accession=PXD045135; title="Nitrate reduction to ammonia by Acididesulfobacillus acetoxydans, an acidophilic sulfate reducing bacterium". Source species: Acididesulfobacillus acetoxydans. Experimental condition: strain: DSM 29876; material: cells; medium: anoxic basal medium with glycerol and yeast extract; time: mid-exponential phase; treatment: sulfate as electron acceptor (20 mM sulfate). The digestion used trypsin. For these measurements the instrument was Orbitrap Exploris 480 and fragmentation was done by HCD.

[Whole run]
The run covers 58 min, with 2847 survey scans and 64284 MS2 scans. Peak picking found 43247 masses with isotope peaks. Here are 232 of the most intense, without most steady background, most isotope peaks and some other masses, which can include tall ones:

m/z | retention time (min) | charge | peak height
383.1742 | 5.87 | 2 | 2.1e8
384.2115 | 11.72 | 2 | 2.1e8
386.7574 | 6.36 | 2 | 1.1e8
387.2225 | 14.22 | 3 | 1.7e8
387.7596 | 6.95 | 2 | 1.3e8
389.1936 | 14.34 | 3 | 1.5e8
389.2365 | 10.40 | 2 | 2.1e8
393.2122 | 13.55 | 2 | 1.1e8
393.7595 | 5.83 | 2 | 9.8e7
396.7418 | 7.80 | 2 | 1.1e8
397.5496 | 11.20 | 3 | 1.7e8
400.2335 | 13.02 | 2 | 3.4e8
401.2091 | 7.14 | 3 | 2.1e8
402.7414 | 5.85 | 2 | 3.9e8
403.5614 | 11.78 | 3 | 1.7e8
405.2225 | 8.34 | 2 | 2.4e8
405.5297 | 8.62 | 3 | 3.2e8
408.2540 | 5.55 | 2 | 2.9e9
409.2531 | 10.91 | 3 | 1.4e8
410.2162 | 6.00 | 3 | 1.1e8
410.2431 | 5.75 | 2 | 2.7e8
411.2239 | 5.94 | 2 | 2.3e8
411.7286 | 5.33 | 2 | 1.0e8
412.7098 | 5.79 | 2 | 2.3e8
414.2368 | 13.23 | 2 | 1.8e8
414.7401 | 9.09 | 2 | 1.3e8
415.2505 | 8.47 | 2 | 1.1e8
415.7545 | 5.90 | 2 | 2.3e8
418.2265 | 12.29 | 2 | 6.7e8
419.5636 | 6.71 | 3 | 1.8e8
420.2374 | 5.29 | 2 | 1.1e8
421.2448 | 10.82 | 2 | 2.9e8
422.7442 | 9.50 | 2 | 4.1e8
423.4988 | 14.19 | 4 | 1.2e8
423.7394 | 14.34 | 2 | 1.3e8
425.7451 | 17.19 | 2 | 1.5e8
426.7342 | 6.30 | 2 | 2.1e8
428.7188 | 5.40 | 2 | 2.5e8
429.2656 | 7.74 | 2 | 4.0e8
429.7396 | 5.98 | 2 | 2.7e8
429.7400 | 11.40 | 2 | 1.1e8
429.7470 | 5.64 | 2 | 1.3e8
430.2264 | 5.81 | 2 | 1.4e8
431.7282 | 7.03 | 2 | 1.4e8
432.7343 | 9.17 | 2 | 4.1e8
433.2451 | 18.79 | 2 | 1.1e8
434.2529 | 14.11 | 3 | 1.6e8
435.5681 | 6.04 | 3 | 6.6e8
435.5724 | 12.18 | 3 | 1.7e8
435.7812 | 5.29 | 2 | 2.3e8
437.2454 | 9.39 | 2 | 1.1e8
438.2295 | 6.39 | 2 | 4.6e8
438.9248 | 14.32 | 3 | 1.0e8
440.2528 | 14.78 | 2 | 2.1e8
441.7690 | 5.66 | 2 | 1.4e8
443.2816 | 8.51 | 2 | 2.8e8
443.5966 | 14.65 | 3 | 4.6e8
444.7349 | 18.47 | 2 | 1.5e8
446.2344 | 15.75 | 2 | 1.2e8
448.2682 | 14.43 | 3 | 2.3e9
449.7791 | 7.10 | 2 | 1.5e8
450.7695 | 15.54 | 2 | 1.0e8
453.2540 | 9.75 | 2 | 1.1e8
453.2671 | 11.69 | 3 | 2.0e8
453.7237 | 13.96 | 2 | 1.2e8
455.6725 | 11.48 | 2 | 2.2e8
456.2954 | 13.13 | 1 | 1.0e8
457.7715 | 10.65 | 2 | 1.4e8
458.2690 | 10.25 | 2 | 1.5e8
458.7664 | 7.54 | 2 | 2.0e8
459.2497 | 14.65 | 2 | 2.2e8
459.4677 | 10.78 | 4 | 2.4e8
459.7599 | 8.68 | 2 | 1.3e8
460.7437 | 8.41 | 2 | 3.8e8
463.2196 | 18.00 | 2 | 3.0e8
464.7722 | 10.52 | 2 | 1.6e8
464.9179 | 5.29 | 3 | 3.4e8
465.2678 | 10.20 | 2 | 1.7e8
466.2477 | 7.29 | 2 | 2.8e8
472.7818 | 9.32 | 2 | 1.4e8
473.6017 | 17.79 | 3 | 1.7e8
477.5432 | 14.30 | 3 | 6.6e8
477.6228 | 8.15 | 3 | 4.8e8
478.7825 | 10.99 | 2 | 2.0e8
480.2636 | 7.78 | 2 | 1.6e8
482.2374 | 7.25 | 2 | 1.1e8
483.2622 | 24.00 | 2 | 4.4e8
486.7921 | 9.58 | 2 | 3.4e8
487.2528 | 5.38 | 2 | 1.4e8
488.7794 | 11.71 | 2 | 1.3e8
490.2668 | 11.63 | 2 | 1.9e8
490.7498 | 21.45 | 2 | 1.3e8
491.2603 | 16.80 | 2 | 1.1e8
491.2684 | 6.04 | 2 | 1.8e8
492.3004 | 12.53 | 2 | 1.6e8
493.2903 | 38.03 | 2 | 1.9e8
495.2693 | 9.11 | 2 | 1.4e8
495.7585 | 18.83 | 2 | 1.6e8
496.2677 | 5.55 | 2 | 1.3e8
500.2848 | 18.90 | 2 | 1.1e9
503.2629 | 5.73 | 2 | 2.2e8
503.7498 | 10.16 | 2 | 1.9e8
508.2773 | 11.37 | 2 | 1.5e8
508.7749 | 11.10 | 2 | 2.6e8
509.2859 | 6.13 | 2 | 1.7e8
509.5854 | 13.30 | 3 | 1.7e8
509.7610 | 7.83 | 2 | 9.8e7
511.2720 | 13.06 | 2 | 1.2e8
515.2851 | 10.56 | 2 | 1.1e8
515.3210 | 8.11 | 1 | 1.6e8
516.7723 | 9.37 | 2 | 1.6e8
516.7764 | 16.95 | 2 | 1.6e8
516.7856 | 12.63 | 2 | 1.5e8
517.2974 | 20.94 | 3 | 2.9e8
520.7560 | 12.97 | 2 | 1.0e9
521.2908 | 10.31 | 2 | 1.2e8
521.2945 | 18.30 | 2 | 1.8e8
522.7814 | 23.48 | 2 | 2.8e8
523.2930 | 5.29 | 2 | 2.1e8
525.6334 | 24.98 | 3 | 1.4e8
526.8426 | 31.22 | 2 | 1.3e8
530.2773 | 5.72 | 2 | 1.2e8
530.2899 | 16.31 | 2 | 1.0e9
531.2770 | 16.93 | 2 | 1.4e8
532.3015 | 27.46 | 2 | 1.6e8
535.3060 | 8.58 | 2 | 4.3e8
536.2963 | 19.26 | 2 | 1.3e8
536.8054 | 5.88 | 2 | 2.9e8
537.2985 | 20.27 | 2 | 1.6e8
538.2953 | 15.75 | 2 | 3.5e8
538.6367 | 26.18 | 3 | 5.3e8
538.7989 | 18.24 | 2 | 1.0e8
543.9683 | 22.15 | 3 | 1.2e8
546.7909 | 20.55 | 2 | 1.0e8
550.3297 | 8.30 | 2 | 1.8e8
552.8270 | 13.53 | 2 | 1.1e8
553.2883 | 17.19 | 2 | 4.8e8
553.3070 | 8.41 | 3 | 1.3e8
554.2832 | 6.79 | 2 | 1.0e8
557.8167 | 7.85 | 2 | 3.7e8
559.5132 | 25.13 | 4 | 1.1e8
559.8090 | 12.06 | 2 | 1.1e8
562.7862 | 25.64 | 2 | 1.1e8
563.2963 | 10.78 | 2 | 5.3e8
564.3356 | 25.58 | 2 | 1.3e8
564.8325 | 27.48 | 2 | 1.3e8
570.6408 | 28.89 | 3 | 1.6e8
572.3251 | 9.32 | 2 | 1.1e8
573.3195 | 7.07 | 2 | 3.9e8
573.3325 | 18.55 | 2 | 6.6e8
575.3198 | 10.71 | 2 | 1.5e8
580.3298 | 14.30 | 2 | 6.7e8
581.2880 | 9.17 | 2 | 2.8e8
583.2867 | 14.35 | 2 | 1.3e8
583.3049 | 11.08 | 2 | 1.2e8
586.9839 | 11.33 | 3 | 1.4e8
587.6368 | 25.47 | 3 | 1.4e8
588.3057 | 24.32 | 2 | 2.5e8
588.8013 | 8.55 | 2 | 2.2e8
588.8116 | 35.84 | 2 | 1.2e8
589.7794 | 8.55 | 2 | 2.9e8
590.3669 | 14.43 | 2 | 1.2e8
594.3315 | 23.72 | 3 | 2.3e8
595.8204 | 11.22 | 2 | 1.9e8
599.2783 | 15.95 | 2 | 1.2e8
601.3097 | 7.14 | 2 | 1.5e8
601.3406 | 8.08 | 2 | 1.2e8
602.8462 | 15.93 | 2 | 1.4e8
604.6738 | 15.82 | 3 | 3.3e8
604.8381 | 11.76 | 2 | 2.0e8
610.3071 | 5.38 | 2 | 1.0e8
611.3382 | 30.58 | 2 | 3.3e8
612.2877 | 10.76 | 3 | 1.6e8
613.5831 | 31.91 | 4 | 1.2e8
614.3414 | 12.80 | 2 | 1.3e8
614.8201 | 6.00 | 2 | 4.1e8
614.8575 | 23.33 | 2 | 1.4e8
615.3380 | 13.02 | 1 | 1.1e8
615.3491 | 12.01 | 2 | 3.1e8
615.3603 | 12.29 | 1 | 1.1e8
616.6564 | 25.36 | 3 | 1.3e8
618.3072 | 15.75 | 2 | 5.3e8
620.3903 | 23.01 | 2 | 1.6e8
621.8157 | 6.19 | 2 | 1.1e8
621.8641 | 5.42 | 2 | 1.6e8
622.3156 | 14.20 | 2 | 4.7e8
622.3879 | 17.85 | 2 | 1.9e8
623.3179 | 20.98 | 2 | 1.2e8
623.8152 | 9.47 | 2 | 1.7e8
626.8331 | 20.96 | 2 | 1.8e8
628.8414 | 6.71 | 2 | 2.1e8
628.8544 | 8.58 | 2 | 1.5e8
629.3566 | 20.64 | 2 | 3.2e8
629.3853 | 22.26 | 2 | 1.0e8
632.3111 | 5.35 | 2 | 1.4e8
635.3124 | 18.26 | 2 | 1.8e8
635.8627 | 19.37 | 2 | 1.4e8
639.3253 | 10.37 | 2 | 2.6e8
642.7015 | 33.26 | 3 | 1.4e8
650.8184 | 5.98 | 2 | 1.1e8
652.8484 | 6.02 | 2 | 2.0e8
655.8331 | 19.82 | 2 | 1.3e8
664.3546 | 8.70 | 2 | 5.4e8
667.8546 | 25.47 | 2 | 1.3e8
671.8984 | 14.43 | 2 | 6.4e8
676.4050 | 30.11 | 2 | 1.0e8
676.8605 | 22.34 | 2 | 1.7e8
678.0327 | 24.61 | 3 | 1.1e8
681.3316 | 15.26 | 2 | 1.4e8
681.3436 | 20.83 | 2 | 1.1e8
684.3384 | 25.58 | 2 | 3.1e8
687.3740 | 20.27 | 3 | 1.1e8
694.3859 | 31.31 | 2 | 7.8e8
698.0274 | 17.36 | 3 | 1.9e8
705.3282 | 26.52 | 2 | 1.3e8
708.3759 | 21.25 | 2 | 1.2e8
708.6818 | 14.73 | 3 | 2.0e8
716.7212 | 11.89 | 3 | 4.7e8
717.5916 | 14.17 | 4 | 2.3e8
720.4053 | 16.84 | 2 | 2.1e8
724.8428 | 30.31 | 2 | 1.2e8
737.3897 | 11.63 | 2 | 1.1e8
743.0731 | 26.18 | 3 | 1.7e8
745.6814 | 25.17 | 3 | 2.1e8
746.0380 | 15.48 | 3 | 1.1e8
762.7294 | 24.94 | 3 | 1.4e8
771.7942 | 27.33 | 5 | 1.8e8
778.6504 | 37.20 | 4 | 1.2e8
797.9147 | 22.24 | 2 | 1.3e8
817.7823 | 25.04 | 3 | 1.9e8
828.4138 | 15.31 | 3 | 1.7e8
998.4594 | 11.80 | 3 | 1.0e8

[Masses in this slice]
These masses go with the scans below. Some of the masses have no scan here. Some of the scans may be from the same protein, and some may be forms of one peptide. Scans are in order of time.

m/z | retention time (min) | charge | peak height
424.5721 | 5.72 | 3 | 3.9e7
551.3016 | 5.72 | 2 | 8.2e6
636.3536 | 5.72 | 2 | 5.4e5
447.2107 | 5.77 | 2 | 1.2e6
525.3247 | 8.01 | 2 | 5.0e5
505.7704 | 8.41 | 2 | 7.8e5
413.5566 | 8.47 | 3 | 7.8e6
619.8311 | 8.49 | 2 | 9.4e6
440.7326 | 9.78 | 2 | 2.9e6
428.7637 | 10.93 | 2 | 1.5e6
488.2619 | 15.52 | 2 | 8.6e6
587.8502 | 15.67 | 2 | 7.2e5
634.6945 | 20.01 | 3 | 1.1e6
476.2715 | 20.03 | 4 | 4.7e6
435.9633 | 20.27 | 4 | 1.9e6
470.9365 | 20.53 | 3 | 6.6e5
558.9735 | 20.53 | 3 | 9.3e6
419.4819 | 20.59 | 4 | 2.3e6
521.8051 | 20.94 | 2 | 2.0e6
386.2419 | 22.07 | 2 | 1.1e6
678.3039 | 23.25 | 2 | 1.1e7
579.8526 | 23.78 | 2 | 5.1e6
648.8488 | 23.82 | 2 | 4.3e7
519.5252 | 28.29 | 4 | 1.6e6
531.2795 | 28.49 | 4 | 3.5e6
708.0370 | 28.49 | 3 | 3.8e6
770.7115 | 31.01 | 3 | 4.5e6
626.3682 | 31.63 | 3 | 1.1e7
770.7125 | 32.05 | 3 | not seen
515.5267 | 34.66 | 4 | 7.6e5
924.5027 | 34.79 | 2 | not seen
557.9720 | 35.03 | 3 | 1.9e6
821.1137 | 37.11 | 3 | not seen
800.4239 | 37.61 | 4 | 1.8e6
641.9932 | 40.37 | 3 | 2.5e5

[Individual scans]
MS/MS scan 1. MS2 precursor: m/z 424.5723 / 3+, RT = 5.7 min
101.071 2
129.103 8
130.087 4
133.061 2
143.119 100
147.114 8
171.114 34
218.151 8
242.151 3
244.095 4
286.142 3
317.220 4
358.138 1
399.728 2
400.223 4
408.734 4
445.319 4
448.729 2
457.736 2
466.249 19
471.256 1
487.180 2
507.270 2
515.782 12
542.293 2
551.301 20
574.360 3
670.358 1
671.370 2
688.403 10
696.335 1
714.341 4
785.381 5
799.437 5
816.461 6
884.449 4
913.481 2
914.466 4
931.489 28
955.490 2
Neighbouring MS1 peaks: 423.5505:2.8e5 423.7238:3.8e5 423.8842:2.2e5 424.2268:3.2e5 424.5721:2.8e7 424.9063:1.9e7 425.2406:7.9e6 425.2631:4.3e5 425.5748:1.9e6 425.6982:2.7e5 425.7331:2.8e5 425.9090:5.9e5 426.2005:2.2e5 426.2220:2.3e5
Proposed sequence: AVAVDQNEKVAK
Conf.: 0.99
Source protein: Dihydroprymidine dehydrogenase domain II, 4Fe-4S cluster (DEACI_4127, A0A8S0WRH5)
Ions assigned:
- 147.114: y1
- 218.151: y2
- 317.220: y3
- 445.319: y4
- 574.360: y5
- 688.403: y6
- 816.461: y7
- 408.734: y7^2+
- 931.489: y8
- 466.249: y8^2+
- 515.782: y9^2+
- 551.301: y10^2+
- 171.114: b2
- 242.151: b3
- 955.490: b9
- 129.103: y1-H2O
- 130.087: y1-NH3
- 671.370: y6-NH3
- 799.437: y7-NH3
- 399.728: y7-H2O^2+
- 400.223: y7-NH3^2+
- 913.481: y8-H2O
- 914.466: y8-NH3
- 457.736: y8-NH3^2+
- 507.270: y9-NH3^2+
- 542.293: y10-H2O^2+
- 143.119: a2
- 244.095: DQ internal
- 286.142: AVD internal
- 358.138: DQN internal
- 471.256: NEKV internal
- 487.180: DQNE internal
- 101.071: immonium Q

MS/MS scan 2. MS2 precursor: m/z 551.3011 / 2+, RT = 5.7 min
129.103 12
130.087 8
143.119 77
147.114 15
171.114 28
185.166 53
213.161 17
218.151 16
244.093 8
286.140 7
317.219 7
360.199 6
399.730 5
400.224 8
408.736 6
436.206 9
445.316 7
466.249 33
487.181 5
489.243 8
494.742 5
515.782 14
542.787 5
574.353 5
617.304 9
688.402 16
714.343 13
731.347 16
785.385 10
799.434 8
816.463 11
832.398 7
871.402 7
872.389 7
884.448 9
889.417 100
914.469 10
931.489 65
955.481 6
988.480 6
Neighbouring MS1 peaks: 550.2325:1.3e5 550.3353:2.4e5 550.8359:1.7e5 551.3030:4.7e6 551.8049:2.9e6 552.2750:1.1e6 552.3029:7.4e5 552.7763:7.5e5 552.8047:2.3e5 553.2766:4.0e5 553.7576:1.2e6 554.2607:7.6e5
Compared with scan 1, the neutral mass is about 170.11 Da lighter. The two peak together, so the shorter may have broken off the longer in the ion source. The peaks in common include scan 1's y4, y5, y6, y7, y7^2+, y8, y8^2+ and y9^2+. Shifted by that mass: scan 1's b9 to 785.385 (b7 here).
Proposed sequence: AVDQNEKVAK
Conf.: 0.99
Source protein: Dihydroprymidine dehydrogenase domain II, 4Fe-4S cluster (DEACI_4127, A0A8S0WRH5)
Ions assigned:
- 147.114: y1
- 218.151: y2
- 317.219: y3
- 445.316: y4
- 574.353: y5
- 688.402: y6
- 816.463: y7
- 408.736: y7^2+
- 931.489: y8
- 466.249: y8^2+
- 515.782: y9^2+
- 171.114: b2
- 286.140: b3
- 785.385: b7
- 884.448: b8
- 955.481: b9
- 129.103: y1-H2O
- 130.087: y1-NH3
- 799.434: y7-NH3
- 399.730: y7-H2O^2+
- 400.224: y7-NH3^2+
- 914.469: y8-NH3
- 143.119: a2
- 542.787: precursor-NH3^2+
- 244.093: DQ internal
- 487.181: DQNE internal

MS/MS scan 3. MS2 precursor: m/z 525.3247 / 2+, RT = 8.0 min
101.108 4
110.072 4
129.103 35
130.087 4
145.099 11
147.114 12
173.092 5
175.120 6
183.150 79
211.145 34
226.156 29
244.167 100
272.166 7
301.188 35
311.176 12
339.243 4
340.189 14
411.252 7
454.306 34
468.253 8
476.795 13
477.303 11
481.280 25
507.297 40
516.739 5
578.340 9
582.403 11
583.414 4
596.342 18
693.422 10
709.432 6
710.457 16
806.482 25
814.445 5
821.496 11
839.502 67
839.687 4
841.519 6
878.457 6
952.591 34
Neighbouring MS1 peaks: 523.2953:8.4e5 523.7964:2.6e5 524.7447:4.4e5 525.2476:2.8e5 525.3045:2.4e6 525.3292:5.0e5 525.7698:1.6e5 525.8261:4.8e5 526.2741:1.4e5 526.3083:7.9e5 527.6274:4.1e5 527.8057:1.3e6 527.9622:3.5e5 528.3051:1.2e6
Proposed sequence: PLEQKPLPK
Conf.: 0.99
Source protein: Dihydroprymidine dehydrogenase domain II, 4Fe-4S cluster (DEACI_4127, A0A8S0WRH5)
Ions assigned:
- 147.114: y1
- 244.167: y2
- 454.306: y4
- 582.403: y5
- 710.457: y6
- 839.502: y7
- 952.591: y8
- 476.795: y8^2+
- 211.145: b2
- 340.189: b3
- 468.253: b4
- 596.342: b5
- 806.482: b7
- 129.103: y1-H2O
- 130.087: y1-NH3
- 226.156: y2-H2O
- 339.243: y3-H2O
- 693.422: y6-NH3
- 821.496: y7-H2O
- 411.252: y7-H2O^2+
- 578.340: b5-H2O
- 183.150: a2
- 101.108: immonium K

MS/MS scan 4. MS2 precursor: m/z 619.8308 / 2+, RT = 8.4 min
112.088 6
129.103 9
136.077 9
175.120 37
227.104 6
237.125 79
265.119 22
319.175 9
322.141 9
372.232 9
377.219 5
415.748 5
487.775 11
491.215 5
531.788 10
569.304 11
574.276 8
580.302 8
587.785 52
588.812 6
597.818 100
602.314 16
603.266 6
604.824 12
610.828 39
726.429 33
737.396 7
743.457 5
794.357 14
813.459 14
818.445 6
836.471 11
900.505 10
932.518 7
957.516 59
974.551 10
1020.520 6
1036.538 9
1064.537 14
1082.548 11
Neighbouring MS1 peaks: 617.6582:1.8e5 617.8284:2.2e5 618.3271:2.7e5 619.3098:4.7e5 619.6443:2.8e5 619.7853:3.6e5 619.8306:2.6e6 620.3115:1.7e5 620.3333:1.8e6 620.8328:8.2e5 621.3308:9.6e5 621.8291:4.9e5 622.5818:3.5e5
Proposed sequence: TYGSSPIRTTR
Conf.: 0.99
Source protein: Dihydroprymidine dehydrogenase domain II, 4Fe-4S cluster (DEACI_4127, A0A8S0WRH5)
Ions assigned:
- 175.120: y1
- 377.219: y3
- 743.457: y6
- 372.232: y6^2+
- 415.748: y7^2+
- 974.551: y9
- 487.775: y9^2+
- 569.304: y10^2+
- 265.119: b2
- 322.141: b3
- 1064.537: b10
- 726.429: y6-NH3
- 813.459: y7-NH3
- 900.505: y8-NH3
- 957.516: y9-NH3
- 237.125: a2
- 610.828: precursor-H2O^2+
- 112.088: immonium R-NH3
- 136.077: immonium Y

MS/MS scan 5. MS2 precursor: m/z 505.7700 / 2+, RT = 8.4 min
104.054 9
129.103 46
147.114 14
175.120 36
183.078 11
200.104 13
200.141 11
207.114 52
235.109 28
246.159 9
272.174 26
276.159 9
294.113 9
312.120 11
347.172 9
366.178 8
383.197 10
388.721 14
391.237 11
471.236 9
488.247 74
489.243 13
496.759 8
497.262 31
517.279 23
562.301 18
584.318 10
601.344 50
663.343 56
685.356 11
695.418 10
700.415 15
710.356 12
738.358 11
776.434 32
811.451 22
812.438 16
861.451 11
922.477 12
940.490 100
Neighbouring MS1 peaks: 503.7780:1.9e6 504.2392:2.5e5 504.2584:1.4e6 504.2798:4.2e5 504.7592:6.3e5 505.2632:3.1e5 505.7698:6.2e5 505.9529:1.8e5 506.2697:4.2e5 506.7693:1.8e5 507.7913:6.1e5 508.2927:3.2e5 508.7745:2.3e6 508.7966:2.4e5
Proposed sequence: SFITSKGDR
Conf.: 0.99
Source protein: HTH-type transcriptional regulatory protein TyrR (DEACI_1464, A0A8S0WX87)
Ions assigned:
- 175.120: y1
- 347.172: y3
- 562.301: y5
- 663.343: y6
- 776.434: y7
- 388.721: y7^2+
- 235.109: b2
- 207.114: a2
- 497.262: precursor-NH3^2+

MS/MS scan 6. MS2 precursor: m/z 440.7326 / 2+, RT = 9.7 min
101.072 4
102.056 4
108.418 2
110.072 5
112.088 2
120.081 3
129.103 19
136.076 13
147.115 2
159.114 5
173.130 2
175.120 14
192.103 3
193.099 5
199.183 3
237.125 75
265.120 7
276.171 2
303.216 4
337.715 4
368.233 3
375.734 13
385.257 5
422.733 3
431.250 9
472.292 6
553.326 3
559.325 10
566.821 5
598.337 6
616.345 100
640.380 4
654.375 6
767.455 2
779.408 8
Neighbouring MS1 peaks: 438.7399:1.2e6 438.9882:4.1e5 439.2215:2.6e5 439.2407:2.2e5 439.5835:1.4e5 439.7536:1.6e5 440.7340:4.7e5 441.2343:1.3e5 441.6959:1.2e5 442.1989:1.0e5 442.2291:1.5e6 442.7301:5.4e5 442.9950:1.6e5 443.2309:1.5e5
Compared with scan 4, this peptide measures about 358.20 Da lighter. Recurring here: that scan's b2 and y1. Moved by the same mass: that scan's y6 to 385.257 (y3 here), y9 to 616.345 (y6 here).
Proposed sequence: TYGSSPIR
Conf.: 0.99
Source protein: Dihydroprymidine dehydrogenase domain II, 4Fe-4S cluster (DEACI_4127, A0A8S0WRH5)
Ions assigned:
- 175.120: y1
- 385.257: y3
- 472.292: y4
- 559.325: y5
- 616.345: y6
- 779.408: y7
- 265.120: b2
- 368.233: y3-NH3
- 598.337: y6-H2O
- 237.125: a2
- 112.088: immonium R-NH3
- 136.076: immonium Y

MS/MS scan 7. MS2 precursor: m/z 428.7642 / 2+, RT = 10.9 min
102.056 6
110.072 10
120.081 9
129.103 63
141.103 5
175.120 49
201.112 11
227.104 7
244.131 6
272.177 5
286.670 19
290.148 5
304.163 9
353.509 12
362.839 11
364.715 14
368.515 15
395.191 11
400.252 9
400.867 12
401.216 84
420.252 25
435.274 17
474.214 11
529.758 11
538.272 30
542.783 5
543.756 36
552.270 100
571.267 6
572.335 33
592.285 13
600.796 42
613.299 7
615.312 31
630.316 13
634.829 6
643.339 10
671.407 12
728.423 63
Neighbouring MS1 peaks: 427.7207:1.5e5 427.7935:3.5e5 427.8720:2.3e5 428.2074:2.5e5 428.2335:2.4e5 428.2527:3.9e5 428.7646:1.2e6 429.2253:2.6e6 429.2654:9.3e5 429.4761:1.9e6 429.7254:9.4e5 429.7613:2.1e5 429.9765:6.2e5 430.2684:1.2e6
Proposed sequence: KGVHFIR
Conf.: 0.99
Source protein: Dihydroprymidine dehydrogenase domain II, 4Fe-4S cluster (DEACI_4127, A0A8S0WRH5)
Ions assigned:
- 175.120: y1
- 435.274: y3
- 572.335: y4
- 286.670: y4^2+
- 671.407: y5
- 728.423: y6
- 364.715: y6^2+
- 420.252: precursor-NH3^2+
- 110.072: immonium H
- 120.081: immonium F

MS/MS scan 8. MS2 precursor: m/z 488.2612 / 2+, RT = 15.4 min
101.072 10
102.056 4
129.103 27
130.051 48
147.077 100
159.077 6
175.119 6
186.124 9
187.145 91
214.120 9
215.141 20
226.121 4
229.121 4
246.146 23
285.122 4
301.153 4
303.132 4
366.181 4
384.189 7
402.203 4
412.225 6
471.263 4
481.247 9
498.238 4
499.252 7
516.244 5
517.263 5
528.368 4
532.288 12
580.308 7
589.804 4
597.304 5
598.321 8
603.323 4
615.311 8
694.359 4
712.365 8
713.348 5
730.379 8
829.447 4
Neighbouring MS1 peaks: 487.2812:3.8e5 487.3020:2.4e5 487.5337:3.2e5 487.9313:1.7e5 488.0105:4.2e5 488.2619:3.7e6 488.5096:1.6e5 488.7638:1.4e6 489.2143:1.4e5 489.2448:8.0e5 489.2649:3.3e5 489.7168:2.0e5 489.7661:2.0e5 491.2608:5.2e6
Proposed sequence: TIGSASVNVQ
Conf.: 0.90
Source protein: Carboxypeptidase, regulatory domain protein (DEACI_0243, A0A8S0XUP0)
Ions assigned:
- 147.077: y1
- 246.146: y2
- 215.141: b2
- 517.263: b6
- 730.379: b8
- 829.447: b9
- 130.051: y1-NH3
- 229.121: y2-NH3
- 412.225: b5-H2O
- 499.252: b6-H2O
- 598.321: b7-H2O
- 712.365: b8-H2O
- 713.348: b8-NH3
- 187.145: a2
- 159.077: SA internal
- 186.124: VN-CO internal
- 214.120: VN internal
- 301.153: SVN internal
- 303.132: GSAS internal
- 101.072: immonium Q

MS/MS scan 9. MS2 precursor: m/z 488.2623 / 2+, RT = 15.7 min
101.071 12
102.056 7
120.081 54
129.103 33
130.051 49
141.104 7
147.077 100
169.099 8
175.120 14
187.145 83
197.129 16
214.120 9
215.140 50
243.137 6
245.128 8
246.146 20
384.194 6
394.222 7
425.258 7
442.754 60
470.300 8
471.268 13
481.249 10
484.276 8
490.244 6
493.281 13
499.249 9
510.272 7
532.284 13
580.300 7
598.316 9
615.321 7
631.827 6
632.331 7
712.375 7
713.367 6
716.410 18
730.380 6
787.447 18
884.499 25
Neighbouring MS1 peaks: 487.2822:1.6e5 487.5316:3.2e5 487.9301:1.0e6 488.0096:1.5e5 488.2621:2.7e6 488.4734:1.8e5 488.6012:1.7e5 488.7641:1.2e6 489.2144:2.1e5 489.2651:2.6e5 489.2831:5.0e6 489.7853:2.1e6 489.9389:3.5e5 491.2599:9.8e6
The same precursor as scan 8 and at about the same time. The peaks in common include scan 8's b2, b8, y1 and y2.
Proposed sequence: TIGSASVNVQ
Conf.: 0.90
Source protein: Carboxypeptidase, regulatory domain protein (DEACI_0243, A0A8S0XUP0)
Ions assigned:
- 147.077: y1
- 246.146: y2
- 215.140: b2
- 730.380: b8
- 130.051: y1-NH3
- 197.129: b2-H2O
- 499.249: b6-H2O
- 598.316: b7-H2O
- 712.375: b8-H2O
- 187.145: a2
- 214.120: VN internal
- 101.071: immonium Q

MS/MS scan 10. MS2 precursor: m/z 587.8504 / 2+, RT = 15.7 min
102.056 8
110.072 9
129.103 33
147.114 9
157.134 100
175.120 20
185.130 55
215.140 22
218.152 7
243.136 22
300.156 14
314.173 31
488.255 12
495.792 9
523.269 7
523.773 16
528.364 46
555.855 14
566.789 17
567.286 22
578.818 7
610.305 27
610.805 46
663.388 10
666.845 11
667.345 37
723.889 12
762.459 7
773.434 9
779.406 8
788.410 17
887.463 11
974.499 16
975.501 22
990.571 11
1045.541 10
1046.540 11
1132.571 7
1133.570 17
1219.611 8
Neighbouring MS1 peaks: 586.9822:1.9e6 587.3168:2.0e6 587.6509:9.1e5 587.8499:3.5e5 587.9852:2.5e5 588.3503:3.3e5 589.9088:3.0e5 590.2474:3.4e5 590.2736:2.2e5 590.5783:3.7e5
Proposed sequence: AIDLVKM(+15.99)AVAK
Conf.: 0.99
Source protein: Dihydroprymidine dehydrogenase domain II, 4Fe-4S cluster (DEACI_4127, A0A8S0WRH5)
Ions assigned:
- 147.114: y1
- 218.152: y2
- 663.388: y6
- 762.459: y7
- 990.571: y9
- 495.792: y9^2+
- 185.130: b2
- 300.156: b3
- 129.103: y1-H2O
- 157.134: a2
- 555.855: precursor-CH4SO^2+
Probably mixed in: AIEILSSASDEDPKKR (3+), giving y1 175.120, b3 314.173, y4 528.364, y7 887.463, y8 974.499, y10 1132.571

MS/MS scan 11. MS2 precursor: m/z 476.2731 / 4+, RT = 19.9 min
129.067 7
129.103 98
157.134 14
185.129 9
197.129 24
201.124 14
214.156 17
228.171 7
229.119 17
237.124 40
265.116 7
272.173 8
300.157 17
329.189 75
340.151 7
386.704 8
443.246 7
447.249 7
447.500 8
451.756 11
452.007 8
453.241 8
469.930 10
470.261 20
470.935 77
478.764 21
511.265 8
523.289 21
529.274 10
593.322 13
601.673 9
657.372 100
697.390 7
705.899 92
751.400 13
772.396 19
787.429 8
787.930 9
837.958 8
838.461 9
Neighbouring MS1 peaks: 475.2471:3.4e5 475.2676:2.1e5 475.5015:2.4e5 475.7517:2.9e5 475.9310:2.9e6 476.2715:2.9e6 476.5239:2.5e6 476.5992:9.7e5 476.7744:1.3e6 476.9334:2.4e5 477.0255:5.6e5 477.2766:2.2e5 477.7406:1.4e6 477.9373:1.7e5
Proposed sequence: VKTYPPERDVFGLKPR
Conf.: 0.90
Source protein: Dihydroprymidine dehydrogenase domain II, 4Fe-4S cluster (DEACI_4127, A0A8S0WRH5)
Ions assigned:
- 272.173: y2
- 657.372: y11^2+
- 705.899: y12^2+
- 470.935: y12^3+
- 787.429: y13^2+
- 837.958: y14^2+
- 601.673: y15^3+
- 228.171: b2
- 593.322: b10^2+
- 697.390: y12-NH3^2+
- 787.930: y13^2+ M+1
- 838.461: y14^2+ M+1

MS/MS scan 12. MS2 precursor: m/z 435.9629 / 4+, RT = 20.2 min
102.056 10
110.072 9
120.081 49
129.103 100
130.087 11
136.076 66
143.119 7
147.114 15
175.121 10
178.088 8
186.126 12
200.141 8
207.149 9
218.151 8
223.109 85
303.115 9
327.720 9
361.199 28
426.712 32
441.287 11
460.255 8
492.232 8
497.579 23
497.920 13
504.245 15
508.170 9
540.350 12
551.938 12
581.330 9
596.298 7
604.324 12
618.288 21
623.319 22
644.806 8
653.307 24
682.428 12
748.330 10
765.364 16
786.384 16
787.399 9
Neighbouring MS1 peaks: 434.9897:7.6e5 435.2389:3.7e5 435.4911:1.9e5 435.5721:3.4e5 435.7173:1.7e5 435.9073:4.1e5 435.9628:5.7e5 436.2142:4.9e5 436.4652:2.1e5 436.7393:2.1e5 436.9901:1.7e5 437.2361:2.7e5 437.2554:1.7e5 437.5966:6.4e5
Proposed sequence: SYGKDFEKYYQNAK
Conf.: 0.99
Source protein: Dihydroprymidine dehydrogenase domain II, 4Fe-4S cluster (DEACI_4127, A0A8S0WRH5)
Ions assigned:
- 147.114: y1
- 218.151: y2
- 460.255: y4
- 623.319: y5
- 786.384: y6
- 653.307: y10^2+
- 497.579: y12^3+
- 551.938: y13^3+
- 129.103: y1-H2O
- 130.087: y1-NH3
- 200.141: y2-H2O
- 644.806: y10-NH3^2+
- 223.109: a2
- 186.126: GK internal
- 102.056: immonium E
- 120.081: immonium F
- 136.076: immonium Y

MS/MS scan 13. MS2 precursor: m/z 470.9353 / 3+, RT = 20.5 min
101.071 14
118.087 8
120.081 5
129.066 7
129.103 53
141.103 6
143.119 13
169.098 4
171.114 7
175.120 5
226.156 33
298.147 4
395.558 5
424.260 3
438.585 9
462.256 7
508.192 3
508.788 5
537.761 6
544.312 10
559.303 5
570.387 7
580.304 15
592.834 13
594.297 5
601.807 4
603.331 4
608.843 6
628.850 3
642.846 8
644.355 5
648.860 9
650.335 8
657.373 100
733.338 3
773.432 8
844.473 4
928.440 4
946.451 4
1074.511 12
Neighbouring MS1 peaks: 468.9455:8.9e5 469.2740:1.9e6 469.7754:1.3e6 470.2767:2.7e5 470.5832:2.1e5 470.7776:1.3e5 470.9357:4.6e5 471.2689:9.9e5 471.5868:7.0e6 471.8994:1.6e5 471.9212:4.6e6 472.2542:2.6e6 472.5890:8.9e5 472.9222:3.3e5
Proposed sequence: PPERDVFGLKPR
Conf.: 0.70
Source protein: Dihydroprymidine dehydrogenase domain II, 4Fe-4S cluster (DEACI_4127, A0A8S0WRH5), if the peptide is right
Ions assigned:
- 175.120: y1
- 608.843: y10^2+
- 657.373: y11^2+
- 438.585: y11^3+
- 298.147: b5^2+
- 648.860: y11-NH3^2+
- 120.081: immonium F

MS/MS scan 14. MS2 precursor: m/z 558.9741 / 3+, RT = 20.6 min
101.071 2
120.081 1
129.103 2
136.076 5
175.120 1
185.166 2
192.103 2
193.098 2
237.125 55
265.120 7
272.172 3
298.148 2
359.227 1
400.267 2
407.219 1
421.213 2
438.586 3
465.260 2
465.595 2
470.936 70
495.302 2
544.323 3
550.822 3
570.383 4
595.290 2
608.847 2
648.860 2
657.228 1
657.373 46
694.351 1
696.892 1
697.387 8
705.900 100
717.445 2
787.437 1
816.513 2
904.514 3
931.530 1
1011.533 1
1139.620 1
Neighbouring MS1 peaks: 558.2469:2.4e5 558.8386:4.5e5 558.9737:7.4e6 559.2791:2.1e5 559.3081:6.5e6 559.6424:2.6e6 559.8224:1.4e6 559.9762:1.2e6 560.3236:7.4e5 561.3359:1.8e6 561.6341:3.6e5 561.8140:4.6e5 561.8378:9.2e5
Relative to scan 11, the neutral mass is about 227.16 Da lighter. Recurring here: that scan's y2, y11^2+, y12^2+, y12^3+ and y13^2+.
Proposed sequence: TYPPERDVFGLKPR
Conf.: 0.99
Source protein: Dihydroprymidine dehydrogenase domain II, 4Fe-4S cluster (DEACI_4127, A0A8S0WRH5)
Ions assigned:
- 175.120: y1
- 272.172: y2
- 400.267: y3
- 570.383: y5
- 717.445: y6
- 359.227: y6^2+
- 816.513: y7
- 931.530: y8
- 544.323: y9^2+
- 608.847: y10^2+
- 657.373: y11^2+
- 438.586: y11^3+
- 705.900: y12^2+
- 470.936: y12^3+
- 787.437: y13^2+
- 265.120: b2
- 648.860: y11-NH3^2+
- 696.892: y12-H2O^2+
- 697.387: y12-NH3^2+
- 237.125: a2
- 595.290: PPERD internal
- 694.351: PPERDV internal
- 120.081: immonium F
- 136.076: immonium Y

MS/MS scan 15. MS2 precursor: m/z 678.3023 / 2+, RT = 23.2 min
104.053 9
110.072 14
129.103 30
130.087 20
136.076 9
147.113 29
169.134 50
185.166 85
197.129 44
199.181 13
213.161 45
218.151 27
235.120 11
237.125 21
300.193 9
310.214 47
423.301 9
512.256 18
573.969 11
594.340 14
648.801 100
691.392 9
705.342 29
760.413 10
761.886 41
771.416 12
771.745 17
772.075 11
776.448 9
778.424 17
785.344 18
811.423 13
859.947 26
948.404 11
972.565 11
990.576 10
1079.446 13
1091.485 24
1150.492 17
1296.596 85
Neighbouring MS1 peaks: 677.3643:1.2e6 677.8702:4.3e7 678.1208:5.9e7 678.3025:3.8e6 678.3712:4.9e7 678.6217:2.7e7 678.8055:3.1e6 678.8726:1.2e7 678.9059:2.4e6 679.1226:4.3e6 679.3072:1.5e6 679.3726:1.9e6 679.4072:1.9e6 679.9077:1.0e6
Proposed sequence: TYGYQEEFYR
Conf.: 0.60
Source protein: Dihydroprymidine dehydrogenase domain II, 4Fe-4S cluster (DEACI_4127, A0A8S0WRH5), if the peptide is right
Ions assigned:
- 1091.485: y8
- 237.125: a2
- 136.076: immonium Y
Probably mixed in: LVSPHGGKLTPVLLPESERADYMAK (4+), giving y1 147.113, b2 213.161, y2 218.151, b3 300.193, y4 512.256, b10 990.576, y11 1296.596

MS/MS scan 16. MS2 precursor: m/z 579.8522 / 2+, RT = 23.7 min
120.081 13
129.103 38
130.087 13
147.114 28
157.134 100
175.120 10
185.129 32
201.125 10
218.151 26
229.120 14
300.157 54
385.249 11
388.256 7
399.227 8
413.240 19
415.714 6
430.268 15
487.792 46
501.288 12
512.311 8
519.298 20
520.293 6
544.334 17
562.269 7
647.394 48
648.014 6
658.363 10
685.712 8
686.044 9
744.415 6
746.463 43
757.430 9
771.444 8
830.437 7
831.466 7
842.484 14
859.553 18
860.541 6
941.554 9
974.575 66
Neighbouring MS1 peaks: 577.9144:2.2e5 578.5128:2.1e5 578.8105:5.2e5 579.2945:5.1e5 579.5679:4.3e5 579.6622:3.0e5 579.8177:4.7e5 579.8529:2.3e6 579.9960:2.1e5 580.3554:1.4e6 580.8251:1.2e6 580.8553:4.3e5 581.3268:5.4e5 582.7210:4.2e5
Compared with scan 10, this peptide measures about 16.00 Da lighter. The peaks in common include scan 10's b2, b3, y1 and y2. Shifted by that mass, divided by the ion's charge: scan 10's y6 to 647.394, y7 to 746.463, y9 to 974.575, y9^2+ to 487.792.
Proposed sequence: AIDLVKMAVAK
Conf.: 0.99
Source protein: Dihydroprymidine dehydrogenase domain II, 4Fe-4S cluster (DEACI_4127, A0A8S0WRH5)
Ions assigned:
- 147.114: y1
- 218.151: y2
- 388.256: y4
- 519.298: y5
- 647.394: y6
- 746.463: y7
- 859.553: y8
- 974.575: y9
- 487.792: y9^2+
- 544.334: y10^2+
- 185.129: b2
- 300.157: b3
- 413.240: b4
- 512.311: b5
- 771.444: b7
- 842.484: b8
- 941.554: b9
- 129.103: y1-H2O
- 130.087: y1-NH3
- 201.125: y2-NH3
- 157.134: a2
- 385.249: a4
- 229.120: ID internal

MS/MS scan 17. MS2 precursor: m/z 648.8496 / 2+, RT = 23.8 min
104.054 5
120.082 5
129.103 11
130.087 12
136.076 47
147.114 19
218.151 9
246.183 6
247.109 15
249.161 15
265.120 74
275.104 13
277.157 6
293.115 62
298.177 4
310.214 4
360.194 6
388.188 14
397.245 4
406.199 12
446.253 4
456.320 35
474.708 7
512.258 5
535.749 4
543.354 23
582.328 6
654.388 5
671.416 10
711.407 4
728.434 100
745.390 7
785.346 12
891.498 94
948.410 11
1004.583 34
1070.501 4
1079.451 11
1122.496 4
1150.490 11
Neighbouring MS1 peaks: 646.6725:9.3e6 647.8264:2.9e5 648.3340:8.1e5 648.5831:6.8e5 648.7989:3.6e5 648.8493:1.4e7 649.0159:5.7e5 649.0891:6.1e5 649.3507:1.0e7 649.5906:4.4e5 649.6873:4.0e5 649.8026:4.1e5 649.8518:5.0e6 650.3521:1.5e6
Proposed sequence: EYLYGQSPLVK
Conf.: 0.99
Source protein: Dihydroprymidine dehydrogenase domain II, 4Fe-4S cluster (DEACI_4127, A0A8S0WRH5)
Ions assigned:
- 147.114: y1
- 246.183: y2
- 456.320: y4
- 543.354: y5
- 671.416: y6
- 728.434: y7
- 891.498: y8
- 446.253: y8^2+
- 1004.583: y9
- 293.115: b2
- 406.199: b3
- 129.103: y1-H2O
- 130.087: y1-NH3
- 654.388: y6-NH3
- 711.407: y7-NH3
- 275.104: b2-H2O
- 388.188: b3-H2O
- 265.120: a2
- 249.161: YL-CO internal
- 277.157: YL internal
- 298.177: SPL internal
- 310.214: PLV internal
- 397.245: SPLV internal
- 136.076: immonium Y

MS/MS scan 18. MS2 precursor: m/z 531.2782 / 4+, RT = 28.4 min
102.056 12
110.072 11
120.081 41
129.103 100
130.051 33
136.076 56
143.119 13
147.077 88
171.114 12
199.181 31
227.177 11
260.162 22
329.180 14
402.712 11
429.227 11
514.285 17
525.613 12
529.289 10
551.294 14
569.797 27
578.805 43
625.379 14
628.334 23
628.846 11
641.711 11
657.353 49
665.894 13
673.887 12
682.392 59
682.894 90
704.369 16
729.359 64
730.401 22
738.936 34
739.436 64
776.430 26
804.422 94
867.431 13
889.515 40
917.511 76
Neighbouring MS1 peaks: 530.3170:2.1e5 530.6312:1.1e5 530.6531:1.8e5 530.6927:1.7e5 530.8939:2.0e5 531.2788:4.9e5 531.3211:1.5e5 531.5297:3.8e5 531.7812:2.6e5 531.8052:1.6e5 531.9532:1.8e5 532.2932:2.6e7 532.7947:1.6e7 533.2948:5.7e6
Proposed sequence: IKDFAEYVEGLKPEEAQR
Conf.: 0.90
Source protein: Dihydroprymidine dehydrogenase domain II, 4Fe-4S cluster (DEACI_4127, A0A8S0WRH5)
Ions assigned:
- 729.359: y6
- 429.227: y7^2+
- 514.285: y9^2+
- 578.805: y10^2+
- 628.334: y11^2+
- 704.369: b6
- 867.431: b7
- 569.797: y10-H2O^2+
- 102.056: immonium E
- 120.081: immonium F
- 136.076: immonium Y

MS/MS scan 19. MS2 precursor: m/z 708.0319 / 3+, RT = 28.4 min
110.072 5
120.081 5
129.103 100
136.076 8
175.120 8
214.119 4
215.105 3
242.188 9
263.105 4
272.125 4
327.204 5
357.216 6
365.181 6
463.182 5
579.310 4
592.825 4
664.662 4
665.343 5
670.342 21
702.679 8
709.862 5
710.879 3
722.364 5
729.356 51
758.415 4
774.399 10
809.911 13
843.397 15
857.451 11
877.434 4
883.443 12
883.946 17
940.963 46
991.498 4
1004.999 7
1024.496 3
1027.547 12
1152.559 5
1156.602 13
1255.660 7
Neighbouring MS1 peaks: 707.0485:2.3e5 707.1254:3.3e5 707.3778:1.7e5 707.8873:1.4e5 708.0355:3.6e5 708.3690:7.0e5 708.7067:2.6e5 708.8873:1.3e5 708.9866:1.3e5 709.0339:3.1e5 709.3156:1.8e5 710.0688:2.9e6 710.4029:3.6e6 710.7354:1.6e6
Proposed sequence: IKDFAEYVEGLKPEEAQR
Conf.: 0.90
Source protein: Dihydroprymidine dehydrogenase domain II, 4Fe-4S cluster (DEACI_4127, A0A8S0WRH5)
Ions assigned:
- 175.120: y1
- 729.356: y6
- 365.181: y6^2+
- 857.451: y7
- 1027.547: y9
- 1156.602: y10
- 1255.660: y11
- 709.862: y12^2+
- 774.399: y13^2+
- 809.911: y14^2+
- 883.443: y15^2+
- 940.963: y16^2+
- 1004.999: y17^2+
- 670.342: y17^3+
- 242.188: b2
- 357.216: b3
- 1152.559: b10
- 263.105: DF internal
- 463.182: DFAE internal
- 120.081: immonium F
- 136.076: immonium Y
- 883.946: y15^2+ M+1

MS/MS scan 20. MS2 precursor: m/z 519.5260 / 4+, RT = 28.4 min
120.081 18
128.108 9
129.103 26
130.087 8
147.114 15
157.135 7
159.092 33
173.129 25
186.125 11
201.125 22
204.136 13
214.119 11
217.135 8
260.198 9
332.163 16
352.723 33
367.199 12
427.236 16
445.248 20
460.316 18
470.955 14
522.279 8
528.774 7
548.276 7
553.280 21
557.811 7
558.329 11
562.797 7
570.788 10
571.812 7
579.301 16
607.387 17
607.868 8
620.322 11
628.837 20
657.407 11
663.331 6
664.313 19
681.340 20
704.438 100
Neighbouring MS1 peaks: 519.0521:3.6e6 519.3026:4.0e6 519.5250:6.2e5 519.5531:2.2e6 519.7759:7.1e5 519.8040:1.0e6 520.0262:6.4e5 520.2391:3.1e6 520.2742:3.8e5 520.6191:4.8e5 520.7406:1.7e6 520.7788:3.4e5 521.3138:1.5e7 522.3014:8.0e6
Proposed sequence: ALKVPLNEDGFFLEAHM(+15.99)K
Conf.: 0.60
Source protein: Dihydroprymidine dehydrogenase domain II, 4Fe-4S cluster (DEACI_4127, A0A8S0WRH5), if the peptide is right
Ions assigned:
- 147.114: y1
- 548.276: y9^2+
- 129.103: y1-H2O
- 130.087: y1-NH3
- 157.135: a2
- 120.081: immonium F

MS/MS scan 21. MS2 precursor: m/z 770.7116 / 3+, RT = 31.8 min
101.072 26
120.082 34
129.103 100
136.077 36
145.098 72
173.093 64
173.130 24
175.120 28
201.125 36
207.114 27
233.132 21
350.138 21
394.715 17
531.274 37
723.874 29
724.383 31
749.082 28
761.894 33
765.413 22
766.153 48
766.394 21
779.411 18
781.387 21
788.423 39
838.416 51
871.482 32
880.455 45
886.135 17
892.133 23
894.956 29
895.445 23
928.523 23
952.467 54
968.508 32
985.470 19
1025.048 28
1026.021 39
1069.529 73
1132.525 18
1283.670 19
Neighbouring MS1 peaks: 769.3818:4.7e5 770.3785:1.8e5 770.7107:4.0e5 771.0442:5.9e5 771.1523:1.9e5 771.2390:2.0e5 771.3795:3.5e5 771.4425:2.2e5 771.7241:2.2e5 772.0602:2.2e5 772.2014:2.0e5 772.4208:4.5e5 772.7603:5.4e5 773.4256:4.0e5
Proposed sequence: TASFDLNDYGFAKTYGSSPIR
Conf.: 0.99
Source protein: Dihydroprymidine dehydrogenase domain II, 4Fe-4S cluster (DEACI_4127, A0A8S0WRH5)
Ions assigned:
- 175.120: y1
- 779.411: y7
- 880.455: y8
- 1283.670: y12
- 723.874: y13^2+
- 781.387: y14^2+
- 838.416: y15^2+
- 894.956: y16^2+
- 952.467: y17^2+
- 1069.529: y19^2+
- 173.093: b2
- 145.098: a2
- 350.138: SFD internal
- 120.082: immonium F
- 136.077: immonium Y

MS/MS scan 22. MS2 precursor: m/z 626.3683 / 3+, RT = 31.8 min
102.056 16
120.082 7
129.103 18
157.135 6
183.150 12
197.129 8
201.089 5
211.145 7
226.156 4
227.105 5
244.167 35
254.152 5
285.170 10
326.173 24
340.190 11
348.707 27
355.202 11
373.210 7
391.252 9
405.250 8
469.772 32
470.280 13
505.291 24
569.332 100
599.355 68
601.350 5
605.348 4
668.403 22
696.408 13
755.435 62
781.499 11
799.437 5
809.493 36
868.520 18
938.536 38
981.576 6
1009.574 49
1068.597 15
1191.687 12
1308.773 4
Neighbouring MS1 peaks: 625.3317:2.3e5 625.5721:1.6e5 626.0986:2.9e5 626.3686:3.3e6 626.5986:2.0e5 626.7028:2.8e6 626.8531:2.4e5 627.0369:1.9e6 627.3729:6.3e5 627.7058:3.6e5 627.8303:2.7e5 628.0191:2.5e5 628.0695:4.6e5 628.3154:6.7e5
Proposed sequence: SRLLEPIEALSVPVEPK
Conf.: 0.99
Source protein: Dihydroprymidine dehydrogenase domain II, 4Fe-4S cluster (DEACI_4127, A0A8S0WRH5)
Ions assigned:
- 244.167: y2
- 373.210: y3
- 569.332: y5
- 285.170: y5^2+
- 668.403: y6
- 755.435: y7
- 868.520: y8
- 470.280: y9^2+
- 1068.597: y10
- 599.355: b5
- 696.408: b6
- 348.707: b6^2+
- 809.493: b7
- 405.250: b7^2+
- 938.536: b8
- 469.772: b8^2+
- 1009.574: b9
- 505.291: b9^2+
- 605.348: b11^2+
- 129.103: y1-H2O
- 226.156: y2-H2O
- 355.202: y3-H2O
- 340.190: b6-NH3^2+
- 1191.687: b11-H2O
- 781.499: a7
- 981.576: a9
- 183.150: PI-CO internal
- 197.129: VP internal
- 201.089: EA internal
- 211.145: PI internal
- 227.105: EP internal
- 326.173: PVE internal
- 102.056: immonium E

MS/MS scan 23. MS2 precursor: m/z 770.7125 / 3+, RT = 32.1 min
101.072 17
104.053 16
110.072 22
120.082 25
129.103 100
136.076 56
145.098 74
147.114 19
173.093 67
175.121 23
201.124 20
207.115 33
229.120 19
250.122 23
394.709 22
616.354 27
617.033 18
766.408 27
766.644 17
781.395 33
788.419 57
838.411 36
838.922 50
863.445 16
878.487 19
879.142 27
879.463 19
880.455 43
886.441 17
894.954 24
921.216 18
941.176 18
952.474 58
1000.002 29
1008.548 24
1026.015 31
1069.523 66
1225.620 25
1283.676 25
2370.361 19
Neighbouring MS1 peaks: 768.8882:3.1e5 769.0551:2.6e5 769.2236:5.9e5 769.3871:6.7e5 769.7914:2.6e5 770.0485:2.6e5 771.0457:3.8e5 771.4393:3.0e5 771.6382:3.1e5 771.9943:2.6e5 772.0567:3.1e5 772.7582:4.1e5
The same precursor as scan 21 and at about the same time. The peaks in common include that scan's y1, y8, y12, y14^2+, y15^2+, y16^2+, y17^2+ and y19^2+.
Proposed sequence: TASFDLNDYGFAKTYGSSPIR
Conf.: 0.99
Source protein: Dihydroprymidine dehydrogenase domain II, 4Fe-4S cluster (DEACI_4127, A0A8S0WRH5)
Ions assigned:
- 175.121: y1
- 880.455: y8
- 1008.548: y9
- 1283.676: y12
- 781.395: y14^2+
- 838.411: y15^2+
- 894.954: y16^2+
- 952.474: y17^2+
- 1026.015: y18^2+
- 1069.523: y19^2+
- 173.093: b2
- 886.441: y16-NH3^2+
- 145.098: a2
- 201.124: DL-CO internal
- 229.120: DL internal
- 120.082: immonium F
- 136.076: immonium Y

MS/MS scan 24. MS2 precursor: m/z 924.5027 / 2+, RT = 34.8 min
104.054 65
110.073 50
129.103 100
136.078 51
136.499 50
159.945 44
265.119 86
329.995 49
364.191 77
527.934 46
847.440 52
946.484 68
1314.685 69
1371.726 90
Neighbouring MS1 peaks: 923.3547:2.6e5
Proposed sequence: TYVLGGPTLVQDISGATR
Conf.: 0.90
Source protein: Carboxypeptidase, regulatory domain protein (DEACI_0243, A0A8S0XUP0)
Ions assigned:
- 847.440: y8
- 946.484: y9
- 1314.685: y13
- 1371.726: y14
- 265.119: b2
- 364.191: b3
- 136.078: immonium Y

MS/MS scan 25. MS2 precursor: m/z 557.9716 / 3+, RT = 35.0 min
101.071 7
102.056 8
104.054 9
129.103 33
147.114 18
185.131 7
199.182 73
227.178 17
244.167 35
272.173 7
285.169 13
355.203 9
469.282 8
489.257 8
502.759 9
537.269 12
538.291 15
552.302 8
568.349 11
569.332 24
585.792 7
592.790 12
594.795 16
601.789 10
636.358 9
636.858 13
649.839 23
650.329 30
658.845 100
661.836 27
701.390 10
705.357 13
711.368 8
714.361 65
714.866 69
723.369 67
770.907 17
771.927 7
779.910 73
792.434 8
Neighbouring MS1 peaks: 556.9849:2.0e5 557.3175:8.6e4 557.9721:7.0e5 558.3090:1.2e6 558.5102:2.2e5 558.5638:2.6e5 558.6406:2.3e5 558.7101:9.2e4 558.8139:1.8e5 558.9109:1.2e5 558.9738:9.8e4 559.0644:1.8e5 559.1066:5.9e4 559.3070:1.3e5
Proposed sequence: LLEPIEALSVPVEPK and a calcium ion in place of two protons (+37.947 Da), position not fixed by the fragments
Conf.: 0.40
Source protein: Dihydroprymidine dehydrogenase domain II, 4Fe-4S cluster (DEACI_4127, A0A8S0WRH5), if the peptide is right
Ions assigned:
- 147.114: y1
- 244.167: y2
- 569.332: y5
- 285.169: y5^2+
- 658.845: y12^2+
- 723.369: y13^2+
- 779.910: y14^2+
- 227.178: b2
- 129.103: y1-H2O
- 355.203: y3-H2O
- 649.839: y12-H2O^2+
- 650.329: y12-NH3^2+
- 714.361: y13-H2O^2+
- 770.907: y14-H2O^2+
- 199.182: a2
- 552.302: precursor-NH3^3+
- 185.131: AL internal
- 102.056: immonium E
- 714.866: y13-H2O^2+ M+1

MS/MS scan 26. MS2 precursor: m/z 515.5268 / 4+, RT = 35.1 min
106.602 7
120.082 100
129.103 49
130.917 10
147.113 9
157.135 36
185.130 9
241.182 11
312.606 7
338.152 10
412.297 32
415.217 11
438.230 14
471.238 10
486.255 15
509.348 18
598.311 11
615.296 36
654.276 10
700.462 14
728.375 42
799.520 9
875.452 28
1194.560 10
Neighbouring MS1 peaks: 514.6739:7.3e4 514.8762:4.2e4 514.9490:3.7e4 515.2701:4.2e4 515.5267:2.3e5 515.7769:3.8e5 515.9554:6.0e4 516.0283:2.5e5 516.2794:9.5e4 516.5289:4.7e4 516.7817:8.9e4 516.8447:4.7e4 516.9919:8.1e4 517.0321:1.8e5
Proposed sequence: ALKVPLNEDGFFLEAHMK
Conf.: 0.99
Source protein: Dihydroprymidine dehydrogenase domain II, 4Fe-4S cluster (DEACI_4127, A0A8S0WRH5)
Ions assigned:
- 147.113: y1
- 415.217: y3
- 486.255: y4
- 615.296: y5
- 728.375: y6
- 875.452: y7
- 438.230: y7^2+
- 1194.560: y10
- 185.130: b2
- 412.297: b4
- 509.348: b5
- 129.103: y1-H2O
- 157.135: a2
- 120.082: immonium F

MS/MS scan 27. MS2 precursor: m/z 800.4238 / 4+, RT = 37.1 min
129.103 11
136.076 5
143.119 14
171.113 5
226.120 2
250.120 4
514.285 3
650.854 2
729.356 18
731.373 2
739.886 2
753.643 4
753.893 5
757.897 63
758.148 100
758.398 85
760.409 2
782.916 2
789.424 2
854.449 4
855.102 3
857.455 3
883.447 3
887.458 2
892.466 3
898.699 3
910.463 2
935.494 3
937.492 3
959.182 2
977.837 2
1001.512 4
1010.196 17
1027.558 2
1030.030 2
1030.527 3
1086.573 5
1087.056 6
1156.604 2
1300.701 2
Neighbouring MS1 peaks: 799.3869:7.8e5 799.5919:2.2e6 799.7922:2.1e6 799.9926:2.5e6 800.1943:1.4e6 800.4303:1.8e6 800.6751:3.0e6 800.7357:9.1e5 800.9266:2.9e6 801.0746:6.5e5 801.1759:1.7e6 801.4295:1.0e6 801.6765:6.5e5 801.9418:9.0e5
Compared with scan 19, the neutral mass is about 1076.59 Da heavier. Recurring here: scan 19's y6, y7, y9, y10 and y15^2+.
Proposed sequence: AVPGAKNPADRIKDFAEYVEGLKPEEAQR
Conf.: 0.90
Source protein: Dihydroprymidine dehydrogenase domain II, 4Fe-4S cluster (DEACI_4127, A0A8S0WRH5)
Ions assigned:
- 729.356: y6
- 857.455: y7
- 1027.558: y9
- 514.285: y9^2+
- 1156.604: y10
- 883.447: y15^2+
- 854.449: y22^3+
- 892.466: y23^3+
- 977.837: y26^3+
- 1010.196: y27^3+
- 757.897: y27^4+
- 171.113: b2
- 1086.573: b20^2+
- 789.424: b9-NH3
- 143.119: a2
- 226.120: PGA internal
- 136.076: immonium Y
- 758.148: y27^4+ M+1
- 758.398: y27^4+ M+2

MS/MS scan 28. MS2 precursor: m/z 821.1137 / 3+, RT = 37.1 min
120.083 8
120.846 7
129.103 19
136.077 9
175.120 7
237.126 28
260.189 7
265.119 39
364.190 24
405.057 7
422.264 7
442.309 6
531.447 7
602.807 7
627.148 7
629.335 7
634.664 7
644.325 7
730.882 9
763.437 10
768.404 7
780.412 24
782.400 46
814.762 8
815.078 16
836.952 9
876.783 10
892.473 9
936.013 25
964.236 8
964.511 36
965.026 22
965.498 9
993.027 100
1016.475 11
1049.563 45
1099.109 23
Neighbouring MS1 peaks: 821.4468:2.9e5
Proposed sequence: TYVLGGPTLVQDISGATRLAGTDR
Conf.: 0.90
Source protein: Carboxypeptidase, regulatory domain protein (DEACI_0243, A0A8S0XUP0)
Ions assigned:
- 175.120: y1
- 730.882: y14^2+
- 780.412: y15^2+
- 836.952: y16^2+
- 936.013: y18^2+
- 964.511: y19^2+
- 993.027: y20^2+
- 1049.563: y21^2+
- 1099.109: y22^2+
- 265.119: b2
- 364.190: b3
- 237.126: a2
- 136.077: immonium Y

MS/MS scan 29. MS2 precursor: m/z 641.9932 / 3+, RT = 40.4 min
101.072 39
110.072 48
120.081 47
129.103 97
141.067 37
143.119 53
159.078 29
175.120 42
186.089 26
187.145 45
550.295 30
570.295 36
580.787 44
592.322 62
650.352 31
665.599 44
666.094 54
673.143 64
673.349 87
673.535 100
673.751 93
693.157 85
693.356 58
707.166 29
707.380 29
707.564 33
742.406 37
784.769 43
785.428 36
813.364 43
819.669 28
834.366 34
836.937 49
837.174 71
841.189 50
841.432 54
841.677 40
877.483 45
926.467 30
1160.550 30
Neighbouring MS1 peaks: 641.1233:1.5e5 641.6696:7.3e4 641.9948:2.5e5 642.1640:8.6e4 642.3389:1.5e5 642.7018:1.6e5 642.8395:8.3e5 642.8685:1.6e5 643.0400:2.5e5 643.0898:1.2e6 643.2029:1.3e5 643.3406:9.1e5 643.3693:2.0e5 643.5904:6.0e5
Proposed sequence: unidentified

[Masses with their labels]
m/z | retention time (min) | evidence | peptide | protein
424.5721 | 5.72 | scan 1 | AVAVDQNEKVAK | Dihydroprymidine dehydrogenase domain II, 4Fe-4S cluster (A0A8S0WRH5)
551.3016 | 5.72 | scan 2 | AVDQNEKVAK | Dihydroprymidine dehydrogenase domain II, 4Fe-4S cluster (A0A8S0WRH5)
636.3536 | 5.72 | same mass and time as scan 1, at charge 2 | AVAVDQNEKVAK | Dihydroprymidine dehydrogenase domain II, 4Fe-4S cluster (A0A8S0WRH5)
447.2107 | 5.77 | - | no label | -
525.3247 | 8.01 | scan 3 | PLEQKPLPK | Dihydroprymidine dehydrogenase domain II, 4Fe-4S cluster (A0A8S0WRH5)
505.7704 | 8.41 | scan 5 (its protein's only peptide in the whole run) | SFITSKGDR | HTH-type transcriptional regulatory protein TyrR (A0A8S0WX87) (rests on one peptide)
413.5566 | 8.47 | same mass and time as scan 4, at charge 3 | TYGSSPIRTTR | Dihydroprymidine dehydrogenase domain II, 4Fe-4S cluster (A0A8S0WRH5)
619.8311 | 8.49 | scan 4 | TYGSSPIRTTR | Dihydroprymidine dehydrogenase domain II, 4Fe-4S cluster (A0A8S0WRH5)
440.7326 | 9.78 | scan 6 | TYGSSPIR | Dihydroprymidine dehydrogenase domain II, 4Fe-4S cluster (A0A8S0WRH5)
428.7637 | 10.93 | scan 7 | KGVHFIR | Dihydroprymidine dehydrogenase domain II, 4Fe-4S cluster (A0A8S0WRH5)
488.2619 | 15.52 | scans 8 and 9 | TIGSASVNVQ | Carboxypeptidase, regulatory domain protein (A0A8S0XUP0)
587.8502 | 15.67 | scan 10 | AIDLVKM(+15.99)AVAK | Dihydroprymidine dehydrogenase domain II, 4Fe-4S cluster (A0A8S0WRH5)
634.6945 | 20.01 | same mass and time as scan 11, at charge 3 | VKTYPPERDVFGLKPR | Dihydroprymidine dehydrogenase domain II, 4Fe-4S cluster (A0A8S0WRH5)
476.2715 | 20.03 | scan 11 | VKTYPPERDVFGLKPR | Dihydroprymidine dehydrogenase domain II, 4Fe-4S cluster (A0A8S0WRH5)
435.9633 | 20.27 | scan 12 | SYGKDFEKYYQNAK | Dihydroprymidine dehydrogenase domain II, 4Fe-4S cluster (A0A8S0WRH5)
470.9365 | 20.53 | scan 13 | PPERDVFGLKPR (uncertain) | Dihydroprymidine dehydrogenase domain II, 4Fe-4S cluster (A0A8S0WRH5), if the peptide is right
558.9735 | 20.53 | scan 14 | TYPPERDVFGLKPR | Dihydroprymidine dehydrogenase domain II, 4Fe-4S cluster (A0A8S0WRH5)
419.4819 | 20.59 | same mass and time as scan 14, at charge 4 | TYPPERDVFGLKPR | Dihydroprymidine dehydrogenase domain II, 4Fe-4S cluster (A0A8S0WRH5)
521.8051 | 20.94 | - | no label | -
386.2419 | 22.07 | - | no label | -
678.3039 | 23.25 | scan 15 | TYGYQEEFYR (uncertain) | Dihydroprymidine dehydrogenase domain II, 4Fe-4S cluster (A0A8S0WRH5), if the peptide is right
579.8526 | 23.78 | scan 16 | AIDLVKMAVAK | Dihydroprymidine dehydrogenase domain II, 4Fe-4S cluster (A0A8S0WRH5)
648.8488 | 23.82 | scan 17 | EYLYGQSPLVK | Dihydroprymidine dehydrogenase domain II, 4Fe-4S cluster (A0A8S0WRH5)
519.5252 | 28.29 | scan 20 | ALKVPLNEDGFFLEAHM(+15.99)K (uncertain) | Dihydroprymidine dehydrogenase domain II, 4Fe-4S cluster (A0A8S0WRH5), if the peptide is right
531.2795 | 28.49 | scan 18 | IKDFAEYVEGLKPEEAQR | Dihydroprymidine dehydrogenase domain II, 4Fe-4S cluster (A0A8S0WRH5)
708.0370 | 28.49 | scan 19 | IKDFAEYVEGLKPEEAQR | Dihydroprymidine dehydrogenase domain II, 4Fe-4S cluster (A0A8S0WRH5)
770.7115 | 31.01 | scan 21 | TASFDLNDYGFAKTYGSSPIR | Dihydroprymidine dehydrogenase domain II, 4Fe-4S cluster (A0A8S0WRH5)
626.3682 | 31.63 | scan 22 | SRLLEPIEALSVPVEPK | Dihydroprymidine dehydrogenase domain II, 4Fe-4S cluster (A0A8S0WRH5)
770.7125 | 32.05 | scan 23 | TASFDLNDYGFAKTYGSSPIR | Dihydroprymidine dehydrogenase domain II, 4Fe-4S cluster (A0A8S0WRH5)
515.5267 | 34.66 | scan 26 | ALKVPLNEDGFFLEAHMK | Dihydroprymidine dehydrogenase domain II, 4Fe-4S cluster (A0A8S0WRH5)
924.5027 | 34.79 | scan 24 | TYVLGGPTLVQDISGATR | Carboxypeptidase, regulatory domain protein (A0A8S0XUP0)
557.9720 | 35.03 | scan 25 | LLEPIEALSVPVEPK with a calcium ion in place of two protons (+37.947 Da) (unlocalised) (only a guess) | Dihydroprymidine dehydrogenase domain II, 4Fe-4S cluster (A0A8S0WRH5), if the peptide is right
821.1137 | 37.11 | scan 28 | TYVLGGPTLVQDISGATRLAGTDR | Carboxypeptidase, regulatory domain protein (A0A8S0XUP0)
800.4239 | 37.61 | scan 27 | AVPGAKNPADRIKDFAEYVEGLKPEEAQR | Dihydroprymidine dehydrogenase domain II, 4Fe-4S cluster (A0A8S0WRH5)
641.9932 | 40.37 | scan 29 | no label | -

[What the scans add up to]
- Scans 1, 2, 3, 4, 6, 7, 10, 11, 12, 14, 16, 17, 18, 19, 21, 22, 23, 26 and 27: 16 peptides of Dihydroprymidine dehydrogenase domain II, 4Fe-4S cluster (DEACI_4127, A0A8S0WRH5). These scans cover residues 572-580, 588-616, 767-780, 782-788, 840-863, 906-921, 1034-1061, 1176-1186, 1330-1347 and 1421-1432 of its 1471 residues. Scans 13, 15, 20 and 25 may belong here too.
- Scans 8, 9, 24 and 28: 3 peptides of Carboxypeptidase, regulatory domain protein (DEACI_0243, A0A8S0XUP0). These scans cover residues 203-226 and 1423-1432 of its 1432 residues.